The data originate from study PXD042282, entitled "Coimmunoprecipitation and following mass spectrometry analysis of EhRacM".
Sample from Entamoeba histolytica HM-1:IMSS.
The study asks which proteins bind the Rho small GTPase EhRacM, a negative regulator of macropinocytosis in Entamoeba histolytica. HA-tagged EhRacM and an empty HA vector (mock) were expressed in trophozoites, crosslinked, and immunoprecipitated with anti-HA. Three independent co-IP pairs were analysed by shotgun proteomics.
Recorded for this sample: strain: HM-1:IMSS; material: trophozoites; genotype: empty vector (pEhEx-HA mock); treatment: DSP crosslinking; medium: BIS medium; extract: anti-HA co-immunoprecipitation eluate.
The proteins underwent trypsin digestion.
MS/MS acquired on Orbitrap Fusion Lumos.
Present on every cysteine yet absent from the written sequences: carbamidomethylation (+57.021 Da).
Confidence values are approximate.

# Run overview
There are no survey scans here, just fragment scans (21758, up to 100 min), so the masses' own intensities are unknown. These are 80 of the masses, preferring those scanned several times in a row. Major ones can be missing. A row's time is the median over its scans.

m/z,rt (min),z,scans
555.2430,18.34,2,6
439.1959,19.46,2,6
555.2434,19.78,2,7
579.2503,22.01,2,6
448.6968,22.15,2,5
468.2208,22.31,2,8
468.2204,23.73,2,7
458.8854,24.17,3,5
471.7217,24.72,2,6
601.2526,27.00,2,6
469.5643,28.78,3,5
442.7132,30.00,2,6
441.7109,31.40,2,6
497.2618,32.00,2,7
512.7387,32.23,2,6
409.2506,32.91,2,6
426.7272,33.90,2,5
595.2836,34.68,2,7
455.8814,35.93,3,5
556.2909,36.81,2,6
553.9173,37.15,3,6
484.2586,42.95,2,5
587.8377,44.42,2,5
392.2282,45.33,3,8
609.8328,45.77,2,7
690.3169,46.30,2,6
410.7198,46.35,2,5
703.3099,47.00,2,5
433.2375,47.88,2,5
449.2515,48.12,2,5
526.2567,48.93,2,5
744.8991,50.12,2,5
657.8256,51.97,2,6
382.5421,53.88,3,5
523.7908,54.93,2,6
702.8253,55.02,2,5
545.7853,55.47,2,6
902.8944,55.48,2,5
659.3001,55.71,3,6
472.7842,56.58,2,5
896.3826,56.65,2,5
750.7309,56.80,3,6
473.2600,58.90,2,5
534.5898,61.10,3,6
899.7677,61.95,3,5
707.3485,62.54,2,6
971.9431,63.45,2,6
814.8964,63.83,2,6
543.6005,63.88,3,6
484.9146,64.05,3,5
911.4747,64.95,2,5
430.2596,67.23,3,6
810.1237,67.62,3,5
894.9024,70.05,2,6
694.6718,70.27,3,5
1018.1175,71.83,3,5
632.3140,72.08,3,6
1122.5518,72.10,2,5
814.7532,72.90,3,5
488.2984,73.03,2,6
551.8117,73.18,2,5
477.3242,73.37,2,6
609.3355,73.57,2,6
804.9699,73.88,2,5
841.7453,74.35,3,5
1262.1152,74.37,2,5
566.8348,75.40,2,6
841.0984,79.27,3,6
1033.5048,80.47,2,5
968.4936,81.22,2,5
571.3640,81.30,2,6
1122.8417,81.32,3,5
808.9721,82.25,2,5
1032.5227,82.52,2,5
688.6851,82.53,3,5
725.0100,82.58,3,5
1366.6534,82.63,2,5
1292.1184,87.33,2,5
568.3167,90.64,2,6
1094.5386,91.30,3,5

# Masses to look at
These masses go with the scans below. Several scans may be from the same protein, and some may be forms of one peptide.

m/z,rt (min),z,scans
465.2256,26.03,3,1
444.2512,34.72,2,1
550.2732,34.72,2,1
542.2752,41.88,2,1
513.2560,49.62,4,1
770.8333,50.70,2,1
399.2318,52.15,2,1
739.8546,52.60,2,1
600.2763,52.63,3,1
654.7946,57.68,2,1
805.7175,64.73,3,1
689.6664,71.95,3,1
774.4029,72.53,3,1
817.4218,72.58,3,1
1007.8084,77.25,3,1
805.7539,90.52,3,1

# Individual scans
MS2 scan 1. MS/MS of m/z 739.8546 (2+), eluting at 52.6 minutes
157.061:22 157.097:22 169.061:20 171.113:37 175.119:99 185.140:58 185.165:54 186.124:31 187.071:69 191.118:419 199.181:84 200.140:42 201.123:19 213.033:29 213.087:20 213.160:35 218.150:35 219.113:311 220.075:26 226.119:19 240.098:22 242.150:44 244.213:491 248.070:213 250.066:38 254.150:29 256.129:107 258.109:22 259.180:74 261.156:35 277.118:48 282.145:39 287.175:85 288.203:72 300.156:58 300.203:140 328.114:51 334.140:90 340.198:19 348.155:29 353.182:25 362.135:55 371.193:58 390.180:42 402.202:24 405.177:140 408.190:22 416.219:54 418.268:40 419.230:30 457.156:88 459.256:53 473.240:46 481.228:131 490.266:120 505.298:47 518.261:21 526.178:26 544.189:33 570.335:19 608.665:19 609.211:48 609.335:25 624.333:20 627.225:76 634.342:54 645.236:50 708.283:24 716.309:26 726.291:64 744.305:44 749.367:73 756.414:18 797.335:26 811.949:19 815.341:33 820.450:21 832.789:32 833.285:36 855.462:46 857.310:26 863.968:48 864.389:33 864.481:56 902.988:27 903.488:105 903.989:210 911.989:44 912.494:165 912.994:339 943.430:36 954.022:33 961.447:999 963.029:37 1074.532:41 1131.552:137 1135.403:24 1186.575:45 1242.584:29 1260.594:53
Peak annotations: 218.15 = y2, 418.27 = y4, 505.30 = y5, 634.34 = y6, 749.37 = y7, 864.39 = y8, 961.45 = y9, 481.23 = y9++, 1074.53 = y10, 1131.55 = y11, 1260.59 = y12, 219.11 = b2, 348.16 = b3, 405.18 = b4, 518.26 = b5, 200.14 = y2-H2O, 201.12 = y2-NH3, 943.43 = y9-H2O, 1242.58 = y12-H2O, 191.12 = a2, 490.27 = a5, 282.15 = internal EGL-H2O, 300.16 = internal EGL, 328.11 = internal PDD, 334.14 = internal FEG, 457.16 = internal PDDE, 544.19 = internal PDDES, 645.24 = internal PDDEST
Ranked matches:
1. AFEGLPDDESTVAK - 99%
Protein: Cation-transporting P-typeATPase, putative (EHI_065670, C4LZY3)

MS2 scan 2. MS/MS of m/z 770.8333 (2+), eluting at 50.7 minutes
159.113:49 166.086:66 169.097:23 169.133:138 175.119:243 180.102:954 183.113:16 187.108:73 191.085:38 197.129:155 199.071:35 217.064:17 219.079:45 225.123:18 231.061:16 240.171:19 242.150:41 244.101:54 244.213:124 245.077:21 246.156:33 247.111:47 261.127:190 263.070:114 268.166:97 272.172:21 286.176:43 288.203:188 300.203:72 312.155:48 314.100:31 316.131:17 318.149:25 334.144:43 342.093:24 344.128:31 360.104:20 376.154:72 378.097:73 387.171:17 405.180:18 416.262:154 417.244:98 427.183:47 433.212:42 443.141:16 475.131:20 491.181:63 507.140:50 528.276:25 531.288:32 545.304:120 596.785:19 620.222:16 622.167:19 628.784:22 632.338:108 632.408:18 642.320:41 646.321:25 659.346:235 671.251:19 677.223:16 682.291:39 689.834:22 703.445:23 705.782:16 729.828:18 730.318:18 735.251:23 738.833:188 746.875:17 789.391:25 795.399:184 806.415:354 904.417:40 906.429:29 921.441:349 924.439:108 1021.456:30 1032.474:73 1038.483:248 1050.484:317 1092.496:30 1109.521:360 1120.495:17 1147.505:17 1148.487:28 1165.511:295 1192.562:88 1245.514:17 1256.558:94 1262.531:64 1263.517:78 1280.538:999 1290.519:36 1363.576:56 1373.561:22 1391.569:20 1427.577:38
Peak annotations: 175.12 = y1, 288.20 = y2, 417.24 = y3, 545.30 = y4, 659.35 = y5, 806.42 = y6, 921.44 = y7, 1050.48 = y8, 1165.51 = y9, 1280.54 = y10, 1427.58 = y11, 261.13 = b2, 376.15 = b3, 491.18 = b4, 620.22 = b5, 735.25 = b6, 528.28 = y4-NH3, 642.32 = y5-NH3, 789.39 = y6-NH3, 904.42 = y7-NH3, 1032.47 = y8-H2O, 1147.51 = y9-H2O, 1148.49 = y9-NH3, 1262.53 = y10-H2O, 1263.52 = y10-NH3, 1363.58 = y11-CH4SO, 705.78 = y11-NH3++, 197.13 = b2-CH4SO, 312.16 = b3-CH4SO, 427.18 = b4-CH4SO, 671.25 = b6-CH4SO, 738.83 = precursor-CH4SO++, 231.06 = internal DD, 245.08 = internal DE, 263.07 = internal M[+15.9949]D, 342.09 = internal DDE-H2O, 360.10 = internal DDE, 378.10 = internal M[+15.9949]DD, 475.13 = internal DDED, 507.14 = internal M[+15.9949]DDE
Ranked matches:
1. LM[+15.9949]DDEDFNQELR - 99%
Protein: Uncharacterized protein (EHI_050590, C4LTT1)

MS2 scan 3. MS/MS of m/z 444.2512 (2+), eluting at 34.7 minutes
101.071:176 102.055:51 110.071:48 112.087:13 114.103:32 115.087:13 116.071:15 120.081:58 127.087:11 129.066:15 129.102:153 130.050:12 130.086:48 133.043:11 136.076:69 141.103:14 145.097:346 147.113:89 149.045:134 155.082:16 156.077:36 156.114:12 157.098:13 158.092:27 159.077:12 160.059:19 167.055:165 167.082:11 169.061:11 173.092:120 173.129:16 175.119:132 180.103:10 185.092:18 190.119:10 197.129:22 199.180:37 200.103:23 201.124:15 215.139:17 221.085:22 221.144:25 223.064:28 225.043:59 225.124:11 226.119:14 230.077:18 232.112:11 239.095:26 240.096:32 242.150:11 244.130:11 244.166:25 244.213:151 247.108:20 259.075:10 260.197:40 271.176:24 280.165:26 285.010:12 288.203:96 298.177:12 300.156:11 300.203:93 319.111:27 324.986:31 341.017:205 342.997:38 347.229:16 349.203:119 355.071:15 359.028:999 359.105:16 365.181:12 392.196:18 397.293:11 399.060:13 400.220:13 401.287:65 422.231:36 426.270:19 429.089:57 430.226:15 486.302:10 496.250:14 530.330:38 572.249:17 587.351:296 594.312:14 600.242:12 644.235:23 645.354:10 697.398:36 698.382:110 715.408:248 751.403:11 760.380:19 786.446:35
Peak annotations: 175.12 = y1, 288.20 = y2, 401.29 = y3, 530.33 = y4, 587.35 = y5, 715.41 = y6, 786.45 = y7, 173.09 = b2, 158.09 = y1-NH3, 271.18 = y2-NH3, 697.40 = y6-H2O, 698.38 = y6-NH3, 349.20 = y6-H2O++, 155.08 = b2-H2O, 145.10 = a2, 300.16 = internal GEL, 101.07 = imm Q, 102.06 = imm E, 112.09 = imm R-NH3
Ranked matches:
1. TAQGELLR - 99%
Protein: Cation-transporting P-typeATPase, putative (EHI_065670, C4LZY3)

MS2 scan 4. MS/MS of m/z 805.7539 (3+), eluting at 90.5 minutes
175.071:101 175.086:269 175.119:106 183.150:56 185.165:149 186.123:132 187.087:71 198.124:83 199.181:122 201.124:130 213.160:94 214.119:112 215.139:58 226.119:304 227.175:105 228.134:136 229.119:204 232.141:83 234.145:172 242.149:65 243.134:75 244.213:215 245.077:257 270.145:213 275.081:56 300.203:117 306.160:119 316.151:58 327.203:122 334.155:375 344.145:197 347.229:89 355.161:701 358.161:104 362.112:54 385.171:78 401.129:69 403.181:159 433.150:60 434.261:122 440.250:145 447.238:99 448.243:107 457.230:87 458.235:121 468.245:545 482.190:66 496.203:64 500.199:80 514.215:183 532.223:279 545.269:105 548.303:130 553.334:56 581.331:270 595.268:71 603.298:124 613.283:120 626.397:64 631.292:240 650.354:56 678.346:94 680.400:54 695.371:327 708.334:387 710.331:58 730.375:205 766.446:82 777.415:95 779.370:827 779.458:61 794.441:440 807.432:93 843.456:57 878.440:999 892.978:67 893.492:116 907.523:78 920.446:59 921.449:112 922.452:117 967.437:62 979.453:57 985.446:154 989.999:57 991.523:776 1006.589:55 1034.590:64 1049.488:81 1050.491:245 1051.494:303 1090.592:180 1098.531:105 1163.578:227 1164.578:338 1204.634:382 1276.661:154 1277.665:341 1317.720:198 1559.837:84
Peak annotations: 234.15 = y2, 347.23 = y3, 434.26 = y4, 548.30 = y5, 708.33 = y6, 779.37 = y7, 878.44 = y8, 991.52 = y9, 1090.59 = y10, 1204.63 = y11, 1317.72 = y12, 1559.84 = y14, 892.98 = y16++, 175.07 = b2, 403.18 = b4, 532.22 = b5, 631.29 = b6, 985.45 = b9, 1098.53 = b10, 650.35 = y12-H2O++, 270.15 = b3-H2O, 385.17 = b4-H2O, 514.22 = b5-H2O, 613.28 = b6-H2O, 710.33 = b7-H2O, 967.44 = b9-H2O, 603.30 = a6, 316.15 = internal SID, 327.20 = internal INV, 344.15 = internal DEV, 355.16 = internal PQE, 358.16 = internal IDE, 362.11 = internal CNS, 433.15 = internal ACNS, 457.23 = internal IDEV, 468.25 = internal PQEI, 581.33 = internal PQEII, 695.37 = internal PQEIIN
Ranked matches:
1. SSIDEVPQEIINVIVACNSLSK - 99%
Protein: Cation-transporting P-typeATPase, putative (EHI_065670, C4LZY3)
Likely co-fragmented peptide: FWLIEDFLSPEGR/2 at m/z 804.91, with 175.12 = y1, 232.14 = y2, 334.16 = b2, 447.24 = b3, 458.24 = y4, 545.27 = y5, 920.45 = y8, 1049.49 = y9

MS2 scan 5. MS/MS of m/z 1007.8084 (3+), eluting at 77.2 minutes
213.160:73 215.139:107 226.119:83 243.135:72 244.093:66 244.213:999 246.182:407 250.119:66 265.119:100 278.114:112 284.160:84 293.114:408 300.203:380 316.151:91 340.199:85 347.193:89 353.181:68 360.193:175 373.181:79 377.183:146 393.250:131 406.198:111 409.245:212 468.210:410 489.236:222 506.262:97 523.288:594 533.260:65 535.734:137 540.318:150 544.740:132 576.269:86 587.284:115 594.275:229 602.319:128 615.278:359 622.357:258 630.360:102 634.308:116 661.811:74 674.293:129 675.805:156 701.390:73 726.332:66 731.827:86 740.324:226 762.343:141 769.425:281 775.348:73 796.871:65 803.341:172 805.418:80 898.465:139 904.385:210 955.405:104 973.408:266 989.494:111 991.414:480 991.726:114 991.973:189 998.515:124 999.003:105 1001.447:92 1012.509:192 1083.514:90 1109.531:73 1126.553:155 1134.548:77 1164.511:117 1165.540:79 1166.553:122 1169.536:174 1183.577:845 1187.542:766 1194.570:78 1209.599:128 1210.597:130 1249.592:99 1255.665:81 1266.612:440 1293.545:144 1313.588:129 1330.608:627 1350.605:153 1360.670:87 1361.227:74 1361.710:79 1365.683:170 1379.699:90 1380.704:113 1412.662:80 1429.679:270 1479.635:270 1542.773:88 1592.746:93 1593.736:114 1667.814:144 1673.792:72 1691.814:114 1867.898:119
Peak annotations: 246.18 = y2, 409.25 = y3, 523.29 = y4, 622.36 = y5, 769.43 = y6, 898.47 = y7, 1012.51 = y8, 1126.55 = y9, 1183.58 = y10, 1330.61 = y11, 1429.68 = y12, 1542.77 = y13, 316.15 = b3, 674.29 = b6, 803.34 = b7, 904.39 = b8, 991.41 = b9, 544.74 = b10++, 1187.54 = b11, 594.28 = b11++, 1350.61 = b12, 675.81 = b12++, 1479.64 = b13, 740.32 = b13++, 1592.75 = b14, 796.87 = b14++, 1691.81 = b15, 506.26 = y4-NH3, 1109.53 = y9-NH3, 1166.55 = y10-NH3, 1266.61 = y11-CH4SO, 1313.59 = y11-NH3, 1365.68 = y12-CH4SO, 1412.66 = y12-NH3, 973.41 = b9-H2O, 535.73 = b10-H2O++, 1169.54 = b11-H2O, 1673.79 = b15-H2O, 775.35 = a7, 213.16 = internal LV, 215.14 = internal EL-CO, 243.14 = internal EL, 244.09 = internal NE, 250.12 = internal NY-CO, 265.12 = internal YE-CO, 278.11 = internal NY, 284.16 = internal SPV, 293.11 = internal YE, 360.19 = internal PVY, 377.18 = internal VNY, 406.20 = internal YEL, 489.24 = internal PVYE, 602.32 = internal PVYEL, 701.39 = internal PVYELV
Ranked matches:
1. SVEDKDETSPVYELVM[+15.9949]GNNEFVNYVK - 99%
Protein: a variant or close relative of Uncharacterized protein (EHI_050590, C4LTT1)

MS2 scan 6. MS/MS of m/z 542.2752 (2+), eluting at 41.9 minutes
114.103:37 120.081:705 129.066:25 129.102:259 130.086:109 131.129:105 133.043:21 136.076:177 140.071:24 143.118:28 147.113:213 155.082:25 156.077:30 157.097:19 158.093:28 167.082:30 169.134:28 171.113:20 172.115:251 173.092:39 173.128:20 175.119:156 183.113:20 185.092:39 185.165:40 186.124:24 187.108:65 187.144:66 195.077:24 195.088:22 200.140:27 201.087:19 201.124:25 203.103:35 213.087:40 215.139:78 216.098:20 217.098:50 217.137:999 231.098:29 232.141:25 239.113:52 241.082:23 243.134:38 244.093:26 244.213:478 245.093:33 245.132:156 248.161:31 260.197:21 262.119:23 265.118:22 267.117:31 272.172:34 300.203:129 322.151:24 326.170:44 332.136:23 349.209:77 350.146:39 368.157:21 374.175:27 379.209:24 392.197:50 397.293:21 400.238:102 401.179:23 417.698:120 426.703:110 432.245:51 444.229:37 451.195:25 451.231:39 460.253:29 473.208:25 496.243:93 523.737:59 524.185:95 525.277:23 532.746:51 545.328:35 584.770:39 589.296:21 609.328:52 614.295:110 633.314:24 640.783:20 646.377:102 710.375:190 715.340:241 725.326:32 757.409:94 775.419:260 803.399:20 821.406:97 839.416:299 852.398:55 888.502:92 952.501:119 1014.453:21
Peak annotations: 147.11 = y1, 248.16 = y2, 349.21 = y3, 496.24 = y4, 609.33 = y5, 710.38 = y6, 839.42 = y7, 952.50 = y8, 245.13 = b2, 374.18 = b3, 129.10 = y1-H2O, 130.09 = y1-NH3, 432.25 = y4-CH4SO, 545.33 = y5-CH4SO, 646.38 = y6-CH4SO, 775.42 = y7-CH4SO, 821.41 = y7-H2O, 888.50 = y8-CH4SO, 217.14 = a2
Ranked matches:
1. MLETLM[+15.9949]TTK - 99%
Protein: Uncharacterized protein (EHI_050590, C4LTT1)

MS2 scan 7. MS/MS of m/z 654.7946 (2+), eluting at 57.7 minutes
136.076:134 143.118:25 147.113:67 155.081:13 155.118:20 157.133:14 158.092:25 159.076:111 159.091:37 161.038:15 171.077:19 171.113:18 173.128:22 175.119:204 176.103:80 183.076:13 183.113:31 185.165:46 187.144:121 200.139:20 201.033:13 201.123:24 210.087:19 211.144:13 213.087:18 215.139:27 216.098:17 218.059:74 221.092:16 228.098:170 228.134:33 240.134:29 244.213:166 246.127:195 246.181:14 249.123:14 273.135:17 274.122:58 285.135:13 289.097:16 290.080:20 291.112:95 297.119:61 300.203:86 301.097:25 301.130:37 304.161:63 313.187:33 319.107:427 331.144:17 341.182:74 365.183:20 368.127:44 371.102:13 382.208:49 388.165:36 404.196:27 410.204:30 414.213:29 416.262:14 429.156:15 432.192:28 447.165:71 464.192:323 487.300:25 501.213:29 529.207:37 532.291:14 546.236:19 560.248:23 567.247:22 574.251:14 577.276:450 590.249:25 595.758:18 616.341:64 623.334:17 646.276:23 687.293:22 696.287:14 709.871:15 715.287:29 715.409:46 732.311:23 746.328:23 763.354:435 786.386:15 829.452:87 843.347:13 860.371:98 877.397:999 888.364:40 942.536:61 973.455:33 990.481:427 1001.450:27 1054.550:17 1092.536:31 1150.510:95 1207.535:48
Peak annotations: 175.12 = y1, 304.16 = y2, 464.19 = y3, 577.28 = y4, 763.35 = y5, 877.40 = y6, 990.48 = y7, 1150.51 = y8, 1207.54 = y9, 159.08 = b2, 319.11 = b3, 432.19 = b4, 546.24 = b5, 732.31 = b6, 158.09 = y1-NH3, 447.17 = y3-NH3, 560.25 = y4-NH3, 746.33 = y5-NH3, 860.37 = y6-NH3, 973.46 = y7-NH3, 567.25 = y8-NH3++, 595.76 = y9-NH3++, 301.10 = b3-H2O, 529.21 = b5-NH3, 715.29 = b6-NH3, 291.11 = a3, 404.20 = a4, 646.28 = precursor-NH3++, 200.14 = internal IN-CO, 218.06 = internal GC, 228.13 = internal IN, 246.13 = internal CI-CO, 273.14 = internal NW-CO, 274.12 = internal CI, 290.08 = internal CE, 301.13 = internal NW, 331.14 = internal GCI, 388.17 = internal CIN, 414.21 = internal INW, 159.09 = imm W
Ranked matches:
1. TGCINWICER - 99%
Protein: Uncharacterized protein (EHI_050590, C4LTT1)

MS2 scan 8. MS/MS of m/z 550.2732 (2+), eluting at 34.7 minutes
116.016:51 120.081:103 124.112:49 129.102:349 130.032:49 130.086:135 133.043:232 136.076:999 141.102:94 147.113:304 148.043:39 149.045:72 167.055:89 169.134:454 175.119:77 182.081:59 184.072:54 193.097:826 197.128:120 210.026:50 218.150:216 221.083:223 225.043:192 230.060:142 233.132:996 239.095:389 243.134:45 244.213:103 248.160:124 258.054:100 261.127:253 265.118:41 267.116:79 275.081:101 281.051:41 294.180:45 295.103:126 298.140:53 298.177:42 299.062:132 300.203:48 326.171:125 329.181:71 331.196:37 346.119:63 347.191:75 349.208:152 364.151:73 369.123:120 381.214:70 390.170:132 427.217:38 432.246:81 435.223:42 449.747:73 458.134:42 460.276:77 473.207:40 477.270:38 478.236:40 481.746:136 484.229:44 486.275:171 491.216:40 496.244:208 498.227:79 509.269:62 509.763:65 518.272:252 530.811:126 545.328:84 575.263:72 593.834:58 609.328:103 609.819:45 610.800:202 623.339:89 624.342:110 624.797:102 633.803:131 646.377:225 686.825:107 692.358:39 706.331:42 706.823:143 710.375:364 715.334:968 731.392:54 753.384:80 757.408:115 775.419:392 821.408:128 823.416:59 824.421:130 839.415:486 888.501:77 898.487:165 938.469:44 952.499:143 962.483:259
Against scan 6, the neutral mass is about 16.00 Da heavier. Shared peaks include scan 6's y1, y2, y3, y4, y5, y6, y7 and y8. Moved by the same mass: scan 6's b2 to 261.13, b3 to 390.17.
Peak annotations: 147.11 = y1, 248.16 = y2, 349.21 = y3, 496.24 = y4, 609.33 = y5, 710.38 = y6, 839.42 = y7, 952.50 = y8, 261.13 = b2, 390.17 = b3, 491.22 = b4, 129.10 = y1-H2O, 130.09 = y1-NH3, 331.20 = y3-H2O, 432.25 = y4-CH4SO, 478.24 = y4-H2O, 545.33 = y5-CH4SO, 646.38 = y6-CH4SO, 692.36 = y6-H2O, 775.42 = y7-CH4SO, 821.41 = y7-H2O, 888.50 = y8-CH4SO, 197.13 = b2-CH4SO, 326.17 = b3-CH4SO, 427.22 = b4-CH4SO, 473.21 = b4-H2O, 233.13 = a2, 518.27 = precursor-CH4SO++
Ranked matches:
1. M[+15.9949]LETLM[+15.9949]TTK - 99%
Protein: Uncharacterized protein (EHI_050590, C4LTT1)
Likely co-fragmented peptide: CNAEYLEAK/2 at m/z 549.25, with 218.15 = y2, 275.08 = b2, 346.12 = b3, 347.19 = y3, 460.28 = y4, 623.34 = y5, 823.42 = y7

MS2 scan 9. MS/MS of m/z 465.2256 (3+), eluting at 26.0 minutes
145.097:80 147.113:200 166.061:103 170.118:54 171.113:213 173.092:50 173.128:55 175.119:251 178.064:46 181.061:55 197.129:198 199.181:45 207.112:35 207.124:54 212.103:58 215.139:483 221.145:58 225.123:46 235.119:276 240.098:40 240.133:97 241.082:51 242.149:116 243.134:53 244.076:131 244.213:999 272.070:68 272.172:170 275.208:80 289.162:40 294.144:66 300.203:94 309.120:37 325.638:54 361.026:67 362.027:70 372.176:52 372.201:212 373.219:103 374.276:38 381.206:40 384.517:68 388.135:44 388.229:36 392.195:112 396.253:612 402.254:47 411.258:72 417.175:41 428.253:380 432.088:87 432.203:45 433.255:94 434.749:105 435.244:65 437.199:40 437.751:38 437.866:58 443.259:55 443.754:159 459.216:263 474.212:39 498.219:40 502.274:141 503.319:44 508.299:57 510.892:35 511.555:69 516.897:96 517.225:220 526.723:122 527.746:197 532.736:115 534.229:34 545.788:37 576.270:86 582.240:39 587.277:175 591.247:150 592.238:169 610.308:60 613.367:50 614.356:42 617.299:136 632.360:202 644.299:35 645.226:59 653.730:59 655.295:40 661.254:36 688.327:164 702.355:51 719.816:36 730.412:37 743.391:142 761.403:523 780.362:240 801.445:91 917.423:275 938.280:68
Peak annotations: 175.12 = y1, 289.16 = y2, 388.23 = y3, 502.27 = y4, 617.30 = y5, 780.36 = y6, 917.42 = y7, 459.22 = y7++, 527.75 = y8++, 576.27 = y9++, 384.52 = y9+++, 243.13 = b2, 225.12 = b2-H2O, 215.14 = a2
Ranked matches:
1. EIPHHYDNVNR - 99%
Protein: Cation-transporting P-typeATPase, putative (EHI_065670, C4LZY3)

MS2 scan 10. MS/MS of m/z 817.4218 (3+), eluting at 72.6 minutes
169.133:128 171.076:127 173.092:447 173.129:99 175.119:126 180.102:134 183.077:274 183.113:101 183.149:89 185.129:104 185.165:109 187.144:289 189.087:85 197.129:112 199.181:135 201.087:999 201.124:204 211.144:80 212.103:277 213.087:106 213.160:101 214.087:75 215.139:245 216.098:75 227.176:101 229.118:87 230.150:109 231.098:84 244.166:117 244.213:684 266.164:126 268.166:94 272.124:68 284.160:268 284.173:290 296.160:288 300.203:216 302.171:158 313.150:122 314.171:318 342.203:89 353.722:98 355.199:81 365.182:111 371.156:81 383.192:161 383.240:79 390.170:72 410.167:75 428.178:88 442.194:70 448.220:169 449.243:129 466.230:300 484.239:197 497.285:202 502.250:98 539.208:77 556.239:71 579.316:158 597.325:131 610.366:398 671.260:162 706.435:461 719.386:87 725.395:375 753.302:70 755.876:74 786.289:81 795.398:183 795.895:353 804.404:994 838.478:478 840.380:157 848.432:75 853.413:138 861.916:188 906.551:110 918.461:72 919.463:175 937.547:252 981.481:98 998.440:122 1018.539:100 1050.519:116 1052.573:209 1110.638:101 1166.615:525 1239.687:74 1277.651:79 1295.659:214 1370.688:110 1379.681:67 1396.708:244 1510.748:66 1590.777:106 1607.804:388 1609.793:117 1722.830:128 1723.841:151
Peak annotations: 284.17 = y2, 383.24 = y3, 497.29 = y4, 610.37 = y5, 725.40 = y6, 838.48 = y7, 937.55 = y8, 1052.57 = y9, 1166.62 = y10, 1295.66 = y11, 1396.71 = y12, 1510.75 = y13, 755.88 = y13++, 1607.80 = y14, 804.40 = y14++, 1722.83 = y15, 861.92 = y15++, 918.46 = y16++, 201.09 = b2, 314.17 = b3, 502.25 = b5, 1277.65 = y11-H2O, 1379.68 = y12-NH3, 1590.78 = y14-NH3, 795.40 = y14-H2O++, 795.90 = y14-NH3++, 853.41 = y15-NH3++, 183.08 = b2-H2O, 296.16 = b3-H2O, 383.19 = b4-H2O, 484.24 = b5-H2O, 597.33 = b6-H2O, 173.09 = a2, 171.08 = internal ST-H2O, 173.13 = internal LS-CO, 183.11 = internal LS-H2O, 185.13 = internal AL, 185.17 = internal VL-CO, 187.14 = internal TI-CO, 189.09 = internal ST, 197.13 = internal TI-H2O, 199.18 = internal II-CO, 201.12 = internal LS, 212.10 = internal PN, 213.09 = internal DP, 213.16 = internal VL, 215.14 = internal TI, 216.10 = internal NT, 227.18 = internal II, 229.12 = internal ID, 231.10 = internal TE, 284.16 = internal LST-H2O, 302.17 = internal LST, 313.15 = internal PNT, 342.20 = internal IID, 428.18 = internal DPNT, 442.19 = internal PNTE, 556.24 = internal PNTEN, 671.26 = internal PNTEND, 1723.84 = y15 isotope
Ranked matches:
1. EALSTIIDPNTENDVLDLNVHK - 99%
Protein: Cation-transporting P-typeATPase, putative (EHI_065670, C4LZY3)
Likely co-fragmented peptide: EETKPEDIHGFFVAEGILTCR/3 at m/z 816.73, with 175.12 = y1, 719.39 = y6, 848.43 = y7, 919.46 = y8, 1018.54 = y9

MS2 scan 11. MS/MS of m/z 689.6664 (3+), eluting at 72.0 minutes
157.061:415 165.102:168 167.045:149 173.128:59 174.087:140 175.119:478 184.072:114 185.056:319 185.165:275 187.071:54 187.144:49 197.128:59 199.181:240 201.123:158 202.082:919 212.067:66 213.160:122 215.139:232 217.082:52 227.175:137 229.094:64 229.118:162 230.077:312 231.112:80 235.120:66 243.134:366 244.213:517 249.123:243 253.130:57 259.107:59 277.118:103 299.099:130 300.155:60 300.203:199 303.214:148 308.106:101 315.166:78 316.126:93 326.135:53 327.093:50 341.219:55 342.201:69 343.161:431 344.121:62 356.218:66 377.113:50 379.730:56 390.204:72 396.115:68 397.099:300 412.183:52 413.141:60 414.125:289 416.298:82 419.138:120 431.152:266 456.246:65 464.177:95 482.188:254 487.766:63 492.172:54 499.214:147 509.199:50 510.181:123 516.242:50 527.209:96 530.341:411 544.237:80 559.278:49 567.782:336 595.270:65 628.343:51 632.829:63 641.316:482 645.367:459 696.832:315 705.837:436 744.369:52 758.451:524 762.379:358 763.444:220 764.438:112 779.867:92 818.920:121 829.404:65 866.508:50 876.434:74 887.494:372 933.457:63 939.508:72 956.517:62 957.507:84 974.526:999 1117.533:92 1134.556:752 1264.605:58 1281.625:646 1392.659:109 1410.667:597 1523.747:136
Peak annotations: 175.12 = y1, 303.21 = y2, 416.30 = y3, 530.34 = y4, 645.37 = y5, 758.45 = y6, 379.73 = y6++, 887.49 = y7, 974.53 = y8, 487.77 = y8++, 1134.56 = y9, 567.78 = y9++, 1281.63 = y10, 641.32 = y10++, 1410.67 = y11, 705.84 = y11++, 1523.75 = y12, 762.38 = y12++, 818.92 = y13++, 876.43 = y14++, 933.46 = y15++, 202.08 = b2, 316.13 = b3, 431.15 = b4, 544.24 = b5, 628.34 = y5-NH3, 956.52 = y8-H2O, 957.51 = y8-NH3, 1117.53 = y9-NH3, 1264.61 = y10-NH3, 1392.66 = y11-H2O, 696.83 = y11-H2O++, 184.07 = b2-H2O, 185.06 = b2-NH3, 299.10 = b3-NH3, 413.14 = b4-H2O, 414.13 = b4-NH3, 527.21 = b5-NH3, 174.09 = a2, 516.24 = a5, 199.18 = internal LI-CO, 201.12 = internal DL-CO, 215.14 = internal IE-CO, 217.08 = internal SE, 227.18 = internal LI, 229.09 = internal NN, 229.12 = internal DL, 230.08 = internal ND, 243.13 = internal IE, 249.12 = internal EF-CO, 259.11 = internal EF-H2O, 277.12 = internal EF, 308.11 = internal FC, 342.20 = internal DLI, 343.16 = internal NDL, 344.12 = internal NND, 356.22 = internal LIE, 377.11 = internal CSE, 390.20 = internal IEF, 456.25 = internal NDLI
Ranked matches:
1. SNNDLIEFCSELDNLKR - 99%
Protein: Uncharacterized protein (EHI_050590, C4LTT1)

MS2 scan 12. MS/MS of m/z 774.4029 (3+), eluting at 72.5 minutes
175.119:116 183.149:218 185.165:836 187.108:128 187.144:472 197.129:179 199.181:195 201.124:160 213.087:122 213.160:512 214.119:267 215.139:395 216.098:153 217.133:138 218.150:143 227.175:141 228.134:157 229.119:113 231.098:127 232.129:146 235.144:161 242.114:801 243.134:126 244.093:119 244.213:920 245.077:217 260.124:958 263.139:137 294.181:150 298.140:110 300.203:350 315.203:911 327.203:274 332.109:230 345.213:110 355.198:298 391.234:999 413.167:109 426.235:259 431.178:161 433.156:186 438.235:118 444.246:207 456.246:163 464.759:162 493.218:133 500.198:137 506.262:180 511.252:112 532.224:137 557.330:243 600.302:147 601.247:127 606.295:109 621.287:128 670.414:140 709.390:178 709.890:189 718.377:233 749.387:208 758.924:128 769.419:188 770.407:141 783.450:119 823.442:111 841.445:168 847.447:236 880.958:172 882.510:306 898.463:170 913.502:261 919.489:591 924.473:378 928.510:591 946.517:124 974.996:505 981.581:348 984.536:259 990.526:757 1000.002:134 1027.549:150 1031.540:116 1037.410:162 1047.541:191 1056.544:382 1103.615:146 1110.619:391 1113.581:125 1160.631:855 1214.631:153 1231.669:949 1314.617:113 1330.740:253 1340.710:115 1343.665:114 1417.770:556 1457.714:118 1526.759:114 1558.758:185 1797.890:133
Peak annotations: 294.18 = y2, 391.23 = y3, 506.26 = y4, 621.29 = y5, 749.39 = y6, 919.49 = y8, 990.53 = y9, 1103.62 = y10, 1160.63 = y11, 1231.67 = y12, 1330.74 = y13, 1417.77 = y14, 709.39 = y14++, 758.92 = y15++, 823.44 = y16++, 880.96 = y17++, 924.47 = y18++, 975.00 = y19++, 1031.54 = y20++, 260.12 = b3, 242.11 = b3-H2O, 355.20 = b4-H2O, 456.25 = b5-H2O, 232.13 = a3, 228.13 = internal VAG, 332.11 = internal SDE, 431.18 = internal SDEV, 433.16 = internal TSDE, 709.89 = y14++ isotope
Ranked matches:
1. TGTLTSDEVSVAGIAGLKDDPFK - 99%
Protein: Cation-transporting P-typeATPase, putative (EHI_065670, C4LZY3)

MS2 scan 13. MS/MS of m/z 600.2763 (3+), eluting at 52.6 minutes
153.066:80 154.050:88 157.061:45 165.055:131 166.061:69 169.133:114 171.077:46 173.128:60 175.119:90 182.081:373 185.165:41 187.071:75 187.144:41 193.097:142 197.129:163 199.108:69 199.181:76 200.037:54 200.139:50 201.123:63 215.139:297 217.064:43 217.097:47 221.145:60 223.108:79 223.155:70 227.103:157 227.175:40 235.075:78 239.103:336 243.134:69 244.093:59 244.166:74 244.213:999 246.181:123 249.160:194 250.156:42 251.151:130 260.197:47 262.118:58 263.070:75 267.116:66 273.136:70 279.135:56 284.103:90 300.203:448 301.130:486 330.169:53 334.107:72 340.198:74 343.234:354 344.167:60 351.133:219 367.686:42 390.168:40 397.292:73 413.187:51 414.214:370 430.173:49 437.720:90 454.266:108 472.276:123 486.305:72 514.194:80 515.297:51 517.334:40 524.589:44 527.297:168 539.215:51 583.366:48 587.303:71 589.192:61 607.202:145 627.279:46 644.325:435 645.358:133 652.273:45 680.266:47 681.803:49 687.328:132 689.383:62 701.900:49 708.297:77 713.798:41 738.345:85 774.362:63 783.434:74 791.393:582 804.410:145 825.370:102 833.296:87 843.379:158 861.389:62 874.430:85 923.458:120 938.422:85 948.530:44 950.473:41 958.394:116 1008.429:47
Peak annotations: 246.18 = y2, 343.23 = y3, 472.28 = y4, 587.30 = y5, 644.33 = y6, 791.39 = y7, 938.42 = y8, 301.13 = b2, 414.21 = b3, 527.30 = b4, 687.33 = b5, 344.17 = b5++, 774.36 = b6, 861.39 = b7, 1008.43 = b8, 454.27 = y4-H2O, 874.43 = y8-CH4SO, 843.38 = b7-H2O, 273.14 = a2
Ranked matches:
1. YHIICSSM[+15.9949]FGDEPVK - 99%
Protein: Uncharacterized protein (EHI_050590, C4LTT1)

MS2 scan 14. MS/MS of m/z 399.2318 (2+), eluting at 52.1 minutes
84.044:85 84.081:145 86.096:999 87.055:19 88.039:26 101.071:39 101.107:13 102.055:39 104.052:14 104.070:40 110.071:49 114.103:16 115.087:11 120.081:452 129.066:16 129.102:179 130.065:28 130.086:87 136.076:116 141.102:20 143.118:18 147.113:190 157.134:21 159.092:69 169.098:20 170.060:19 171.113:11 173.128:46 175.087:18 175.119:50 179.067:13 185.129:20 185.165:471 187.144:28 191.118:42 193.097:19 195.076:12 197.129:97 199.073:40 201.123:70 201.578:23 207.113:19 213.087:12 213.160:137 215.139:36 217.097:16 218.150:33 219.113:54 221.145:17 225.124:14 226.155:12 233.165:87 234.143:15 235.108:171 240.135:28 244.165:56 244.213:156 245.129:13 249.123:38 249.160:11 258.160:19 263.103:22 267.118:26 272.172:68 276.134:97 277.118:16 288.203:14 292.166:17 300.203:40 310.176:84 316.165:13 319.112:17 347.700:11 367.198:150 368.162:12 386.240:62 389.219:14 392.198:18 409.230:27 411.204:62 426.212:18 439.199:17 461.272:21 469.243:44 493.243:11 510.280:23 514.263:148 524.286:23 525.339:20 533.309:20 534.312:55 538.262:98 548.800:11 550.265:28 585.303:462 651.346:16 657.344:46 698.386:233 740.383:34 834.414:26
Peak annotations: 147.11 = y1, 310.18 = y2, 367.20 = y3, 514.26 = y4, 585.30 = y5, 698.39 = y6, 213.16 = b2, 651.35 = b6, 129.10 = y1-H2O, 130.09 = y1-NH3, 292.17 = y2-H2O, 249.12 = y4-NH3++, 185.17 = a2, 157.13 = internal LA-CO, 185.13 = internal LA, 191.12 = internal AF-CO, 219.11 = internal AF, 276.13 = internal AFG, 368.16 = internal FGY, 389.22 = internal LAFG, 439.20 = internal AFGY, 84.08 = imm K-NH3, 86.10 = imm L/I, 101.11 = imm K, 120.08 = imm F, 136.08 = imm Y
Ranked matches:
1. VLAFGYK - 99%
Protein: Cation-transporting P-typeATPase, putative (EHI_065670, C4LZY3)

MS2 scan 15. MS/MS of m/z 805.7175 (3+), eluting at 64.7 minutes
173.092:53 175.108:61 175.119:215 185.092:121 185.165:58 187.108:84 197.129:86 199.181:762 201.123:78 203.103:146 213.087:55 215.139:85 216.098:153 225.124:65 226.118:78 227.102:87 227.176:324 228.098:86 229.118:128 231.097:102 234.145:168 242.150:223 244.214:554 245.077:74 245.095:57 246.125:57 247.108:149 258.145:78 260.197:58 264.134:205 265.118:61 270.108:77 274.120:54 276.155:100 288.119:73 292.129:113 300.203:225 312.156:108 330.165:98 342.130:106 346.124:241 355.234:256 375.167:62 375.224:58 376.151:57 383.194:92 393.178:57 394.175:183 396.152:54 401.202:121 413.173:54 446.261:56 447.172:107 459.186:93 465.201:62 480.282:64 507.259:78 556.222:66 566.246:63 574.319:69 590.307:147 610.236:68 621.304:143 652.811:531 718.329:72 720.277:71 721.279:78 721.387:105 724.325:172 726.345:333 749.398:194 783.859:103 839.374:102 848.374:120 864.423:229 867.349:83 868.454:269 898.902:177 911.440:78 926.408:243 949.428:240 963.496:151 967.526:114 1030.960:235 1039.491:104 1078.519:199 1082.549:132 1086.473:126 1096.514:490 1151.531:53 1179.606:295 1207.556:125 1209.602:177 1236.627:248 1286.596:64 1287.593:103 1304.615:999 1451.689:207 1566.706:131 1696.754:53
Peak annotations: 234.15 = y2, 394.18 = y3, 507.26 = y4, 621.30 = y5, 749.40 = y6, 864.42 = y7, 963.50 = y8, 1078.52 = y9, 1207.56 = y10, 1304.62 = y11, 652.81 = y11++, 1451.69 = y12, 726.35 = y12++, 1566.71 = y13, 783.86 = y13++, 848.37 = y14++, 898.90 = y15++, 949.43 = y16++, 1030.96 = y17++, 1151.53 = y19++, 227.18 = b2, 355.23 = b3, 1286.60 = y11-H2O, 1287.59 = y11-NH3, 839.37 = y14-H2O++, 1086.47 = y18-NH3++, 199.18 = a2, 175.11 = internal TT-CO, 185.09 = internal TT-H2O, 203.10 = internal TT, 213.09 = internal TE-H2O, 227.10 = internal PE, 231.10 = internal TE, 242.15 = internal LQ, 245.08 = internal ED, 246.13 = internal LC-CO, 247.11 = internal YT-H2O, 264.13 = internal QY-CO, 265.12 = internal YT, 274.12 = internal LC, 292.13 = internal QY, 342.13 = internal PED, 346.12 = internal TED, 375.17 = internal QYT-H2O, 393.18 = internal QYT, 447.17 = internal TTED, 556.22 = internal PEDVD
Ranked matches:
1. ILQYTTEDFPEDVDKNLCSK - 99%
Protein: Uncharacterized protein (EHI_050590, C4LTT1)

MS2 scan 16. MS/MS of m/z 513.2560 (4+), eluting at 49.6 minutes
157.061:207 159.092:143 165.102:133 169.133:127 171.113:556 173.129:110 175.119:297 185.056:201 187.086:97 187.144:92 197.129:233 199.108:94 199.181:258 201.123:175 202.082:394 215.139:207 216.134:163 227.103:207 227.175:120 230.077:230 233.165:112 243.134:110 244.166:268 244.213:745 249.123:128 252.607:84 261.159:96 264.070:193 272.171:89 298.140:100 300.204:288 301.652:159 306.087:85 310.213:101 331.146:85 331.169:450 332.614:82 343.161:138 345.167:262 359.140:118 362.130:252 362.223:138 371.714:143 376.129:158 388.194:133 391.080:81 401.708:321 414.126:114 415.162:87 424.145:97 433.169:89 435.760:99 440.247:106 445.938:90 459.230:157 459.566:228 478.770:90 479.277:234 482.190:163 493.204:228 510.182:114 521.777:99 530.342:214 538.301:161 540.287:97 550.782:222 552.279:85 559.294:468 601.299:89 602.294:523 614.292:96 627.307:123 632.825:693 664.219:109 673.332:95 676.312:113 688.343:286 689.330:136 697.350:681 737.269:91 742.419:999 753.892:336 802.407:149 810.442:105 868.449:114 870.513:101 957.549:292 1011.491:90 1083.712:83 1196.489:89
Peak annotations: 175.12 = y1, 530.34 = y4, 742.42 = y6, 371.71 = y6++, 870.51 = y7, 435.76 = y7++, 957.55 = y8, 479.28 = y8++, 559.29 = y9++, 632.83 = y10++, 697.35 = y11++, 753.89 = y12++, 810.44 = y13++, 202.08 = b2, 550.78 = y9-NH3++, 688.34 = y11-H2O++, 185.06 = b2-NH3, 414.13 = b4-NH3, 343.16 = internal NDL
Ranked matches:
1. SNNDLIEFCSKPDNLKR - 99%
Protein: a variant or close relative of Uncharacterized protein (EHI_050590, C4LTT1)

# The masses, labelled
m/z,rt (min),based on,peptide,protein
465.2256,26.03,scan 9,EIPHHYDNVNR,"Cation-transporting P-typeATPase, putative (C4LZY3)"
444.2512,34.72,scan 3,TAQGELLR,"Cation-transporting P-typeATPase, putative (C4LZY3)"
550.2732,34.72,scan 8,M[+15.9949]LETLM[+15.9949]TTK,Uncharacterized protein (C4LTT1)
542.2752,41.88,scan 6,MLETLM[+15.9949]TTK,Uncharacterized protein (C4LTT1)
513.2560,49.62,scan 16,SNNDLIEFCSKPDNLKR,a variant or close relative of Uncharacterized protein (C4LTT1)
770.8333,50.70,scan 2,LM[+15.9949]DDEDFNQELR,Uncharacterized protein (C4LTT1)
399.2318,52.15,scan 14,VLAFGYK,"Cation-transporting P-typeATPase, putative (C4LZY3)"
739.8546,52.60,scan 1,AFEGLPDDESTVAK,"Cation-transporting P-typeATPase, putative (C4LZY3)"
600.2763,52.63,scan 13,YHIICSSM[+15.9949]FGDEPVK,Uncharacterized protein (C4LTT1)
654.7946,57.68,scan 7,TGCINWICER,Uncharacterized protein (C4LTT1)
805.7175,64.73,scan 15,ILQYTTEDFPEDVDKNLCSK,Uncharacterized protein (C4LTT1)
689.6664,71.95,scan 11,SNNDLIEFCSELDNLKR,Uncharacterized protein (C4LTT1)
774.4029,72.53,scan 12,TGTLTSDEVSVAGIAGLKDDPFK,"Cation-transporting P-typeATPase, putative (C4LZY3)"
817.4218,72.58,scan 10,EALSTIIDPNTENDVLDLNVHK,"Cation-transporting P-typeATPase, putative (C4LZY3)"
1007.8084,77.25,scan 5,SVEDKDETSPVYELVM[+15.9949]GNNEFVNYVK,a variant or close relative of Uncharacterized protein (C4LTT1)
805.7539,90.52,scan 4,SSIDEVPQEIINVIVACNSLSK,"Cation-transporting P-typeATPase, putative (C4LZY3)"

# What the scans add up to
- Scans 1, 3, 4, 9, 10, 12 and 14: 7 peptides of Cation-transporting P-typeATPase, putative (EHI_065670, C4LZY3). These scans cover residues 295-316, 343-350, 456-478, 481-502, 589-599, 608-614 and 857-870 of its 1118 residues.
- Scans 2, 5, 6, 7, 8, 11, 13, 15 and 16: 8 peptides of Uncharacterized protein (EHI_050590, C4LTT1) or of its close relatives.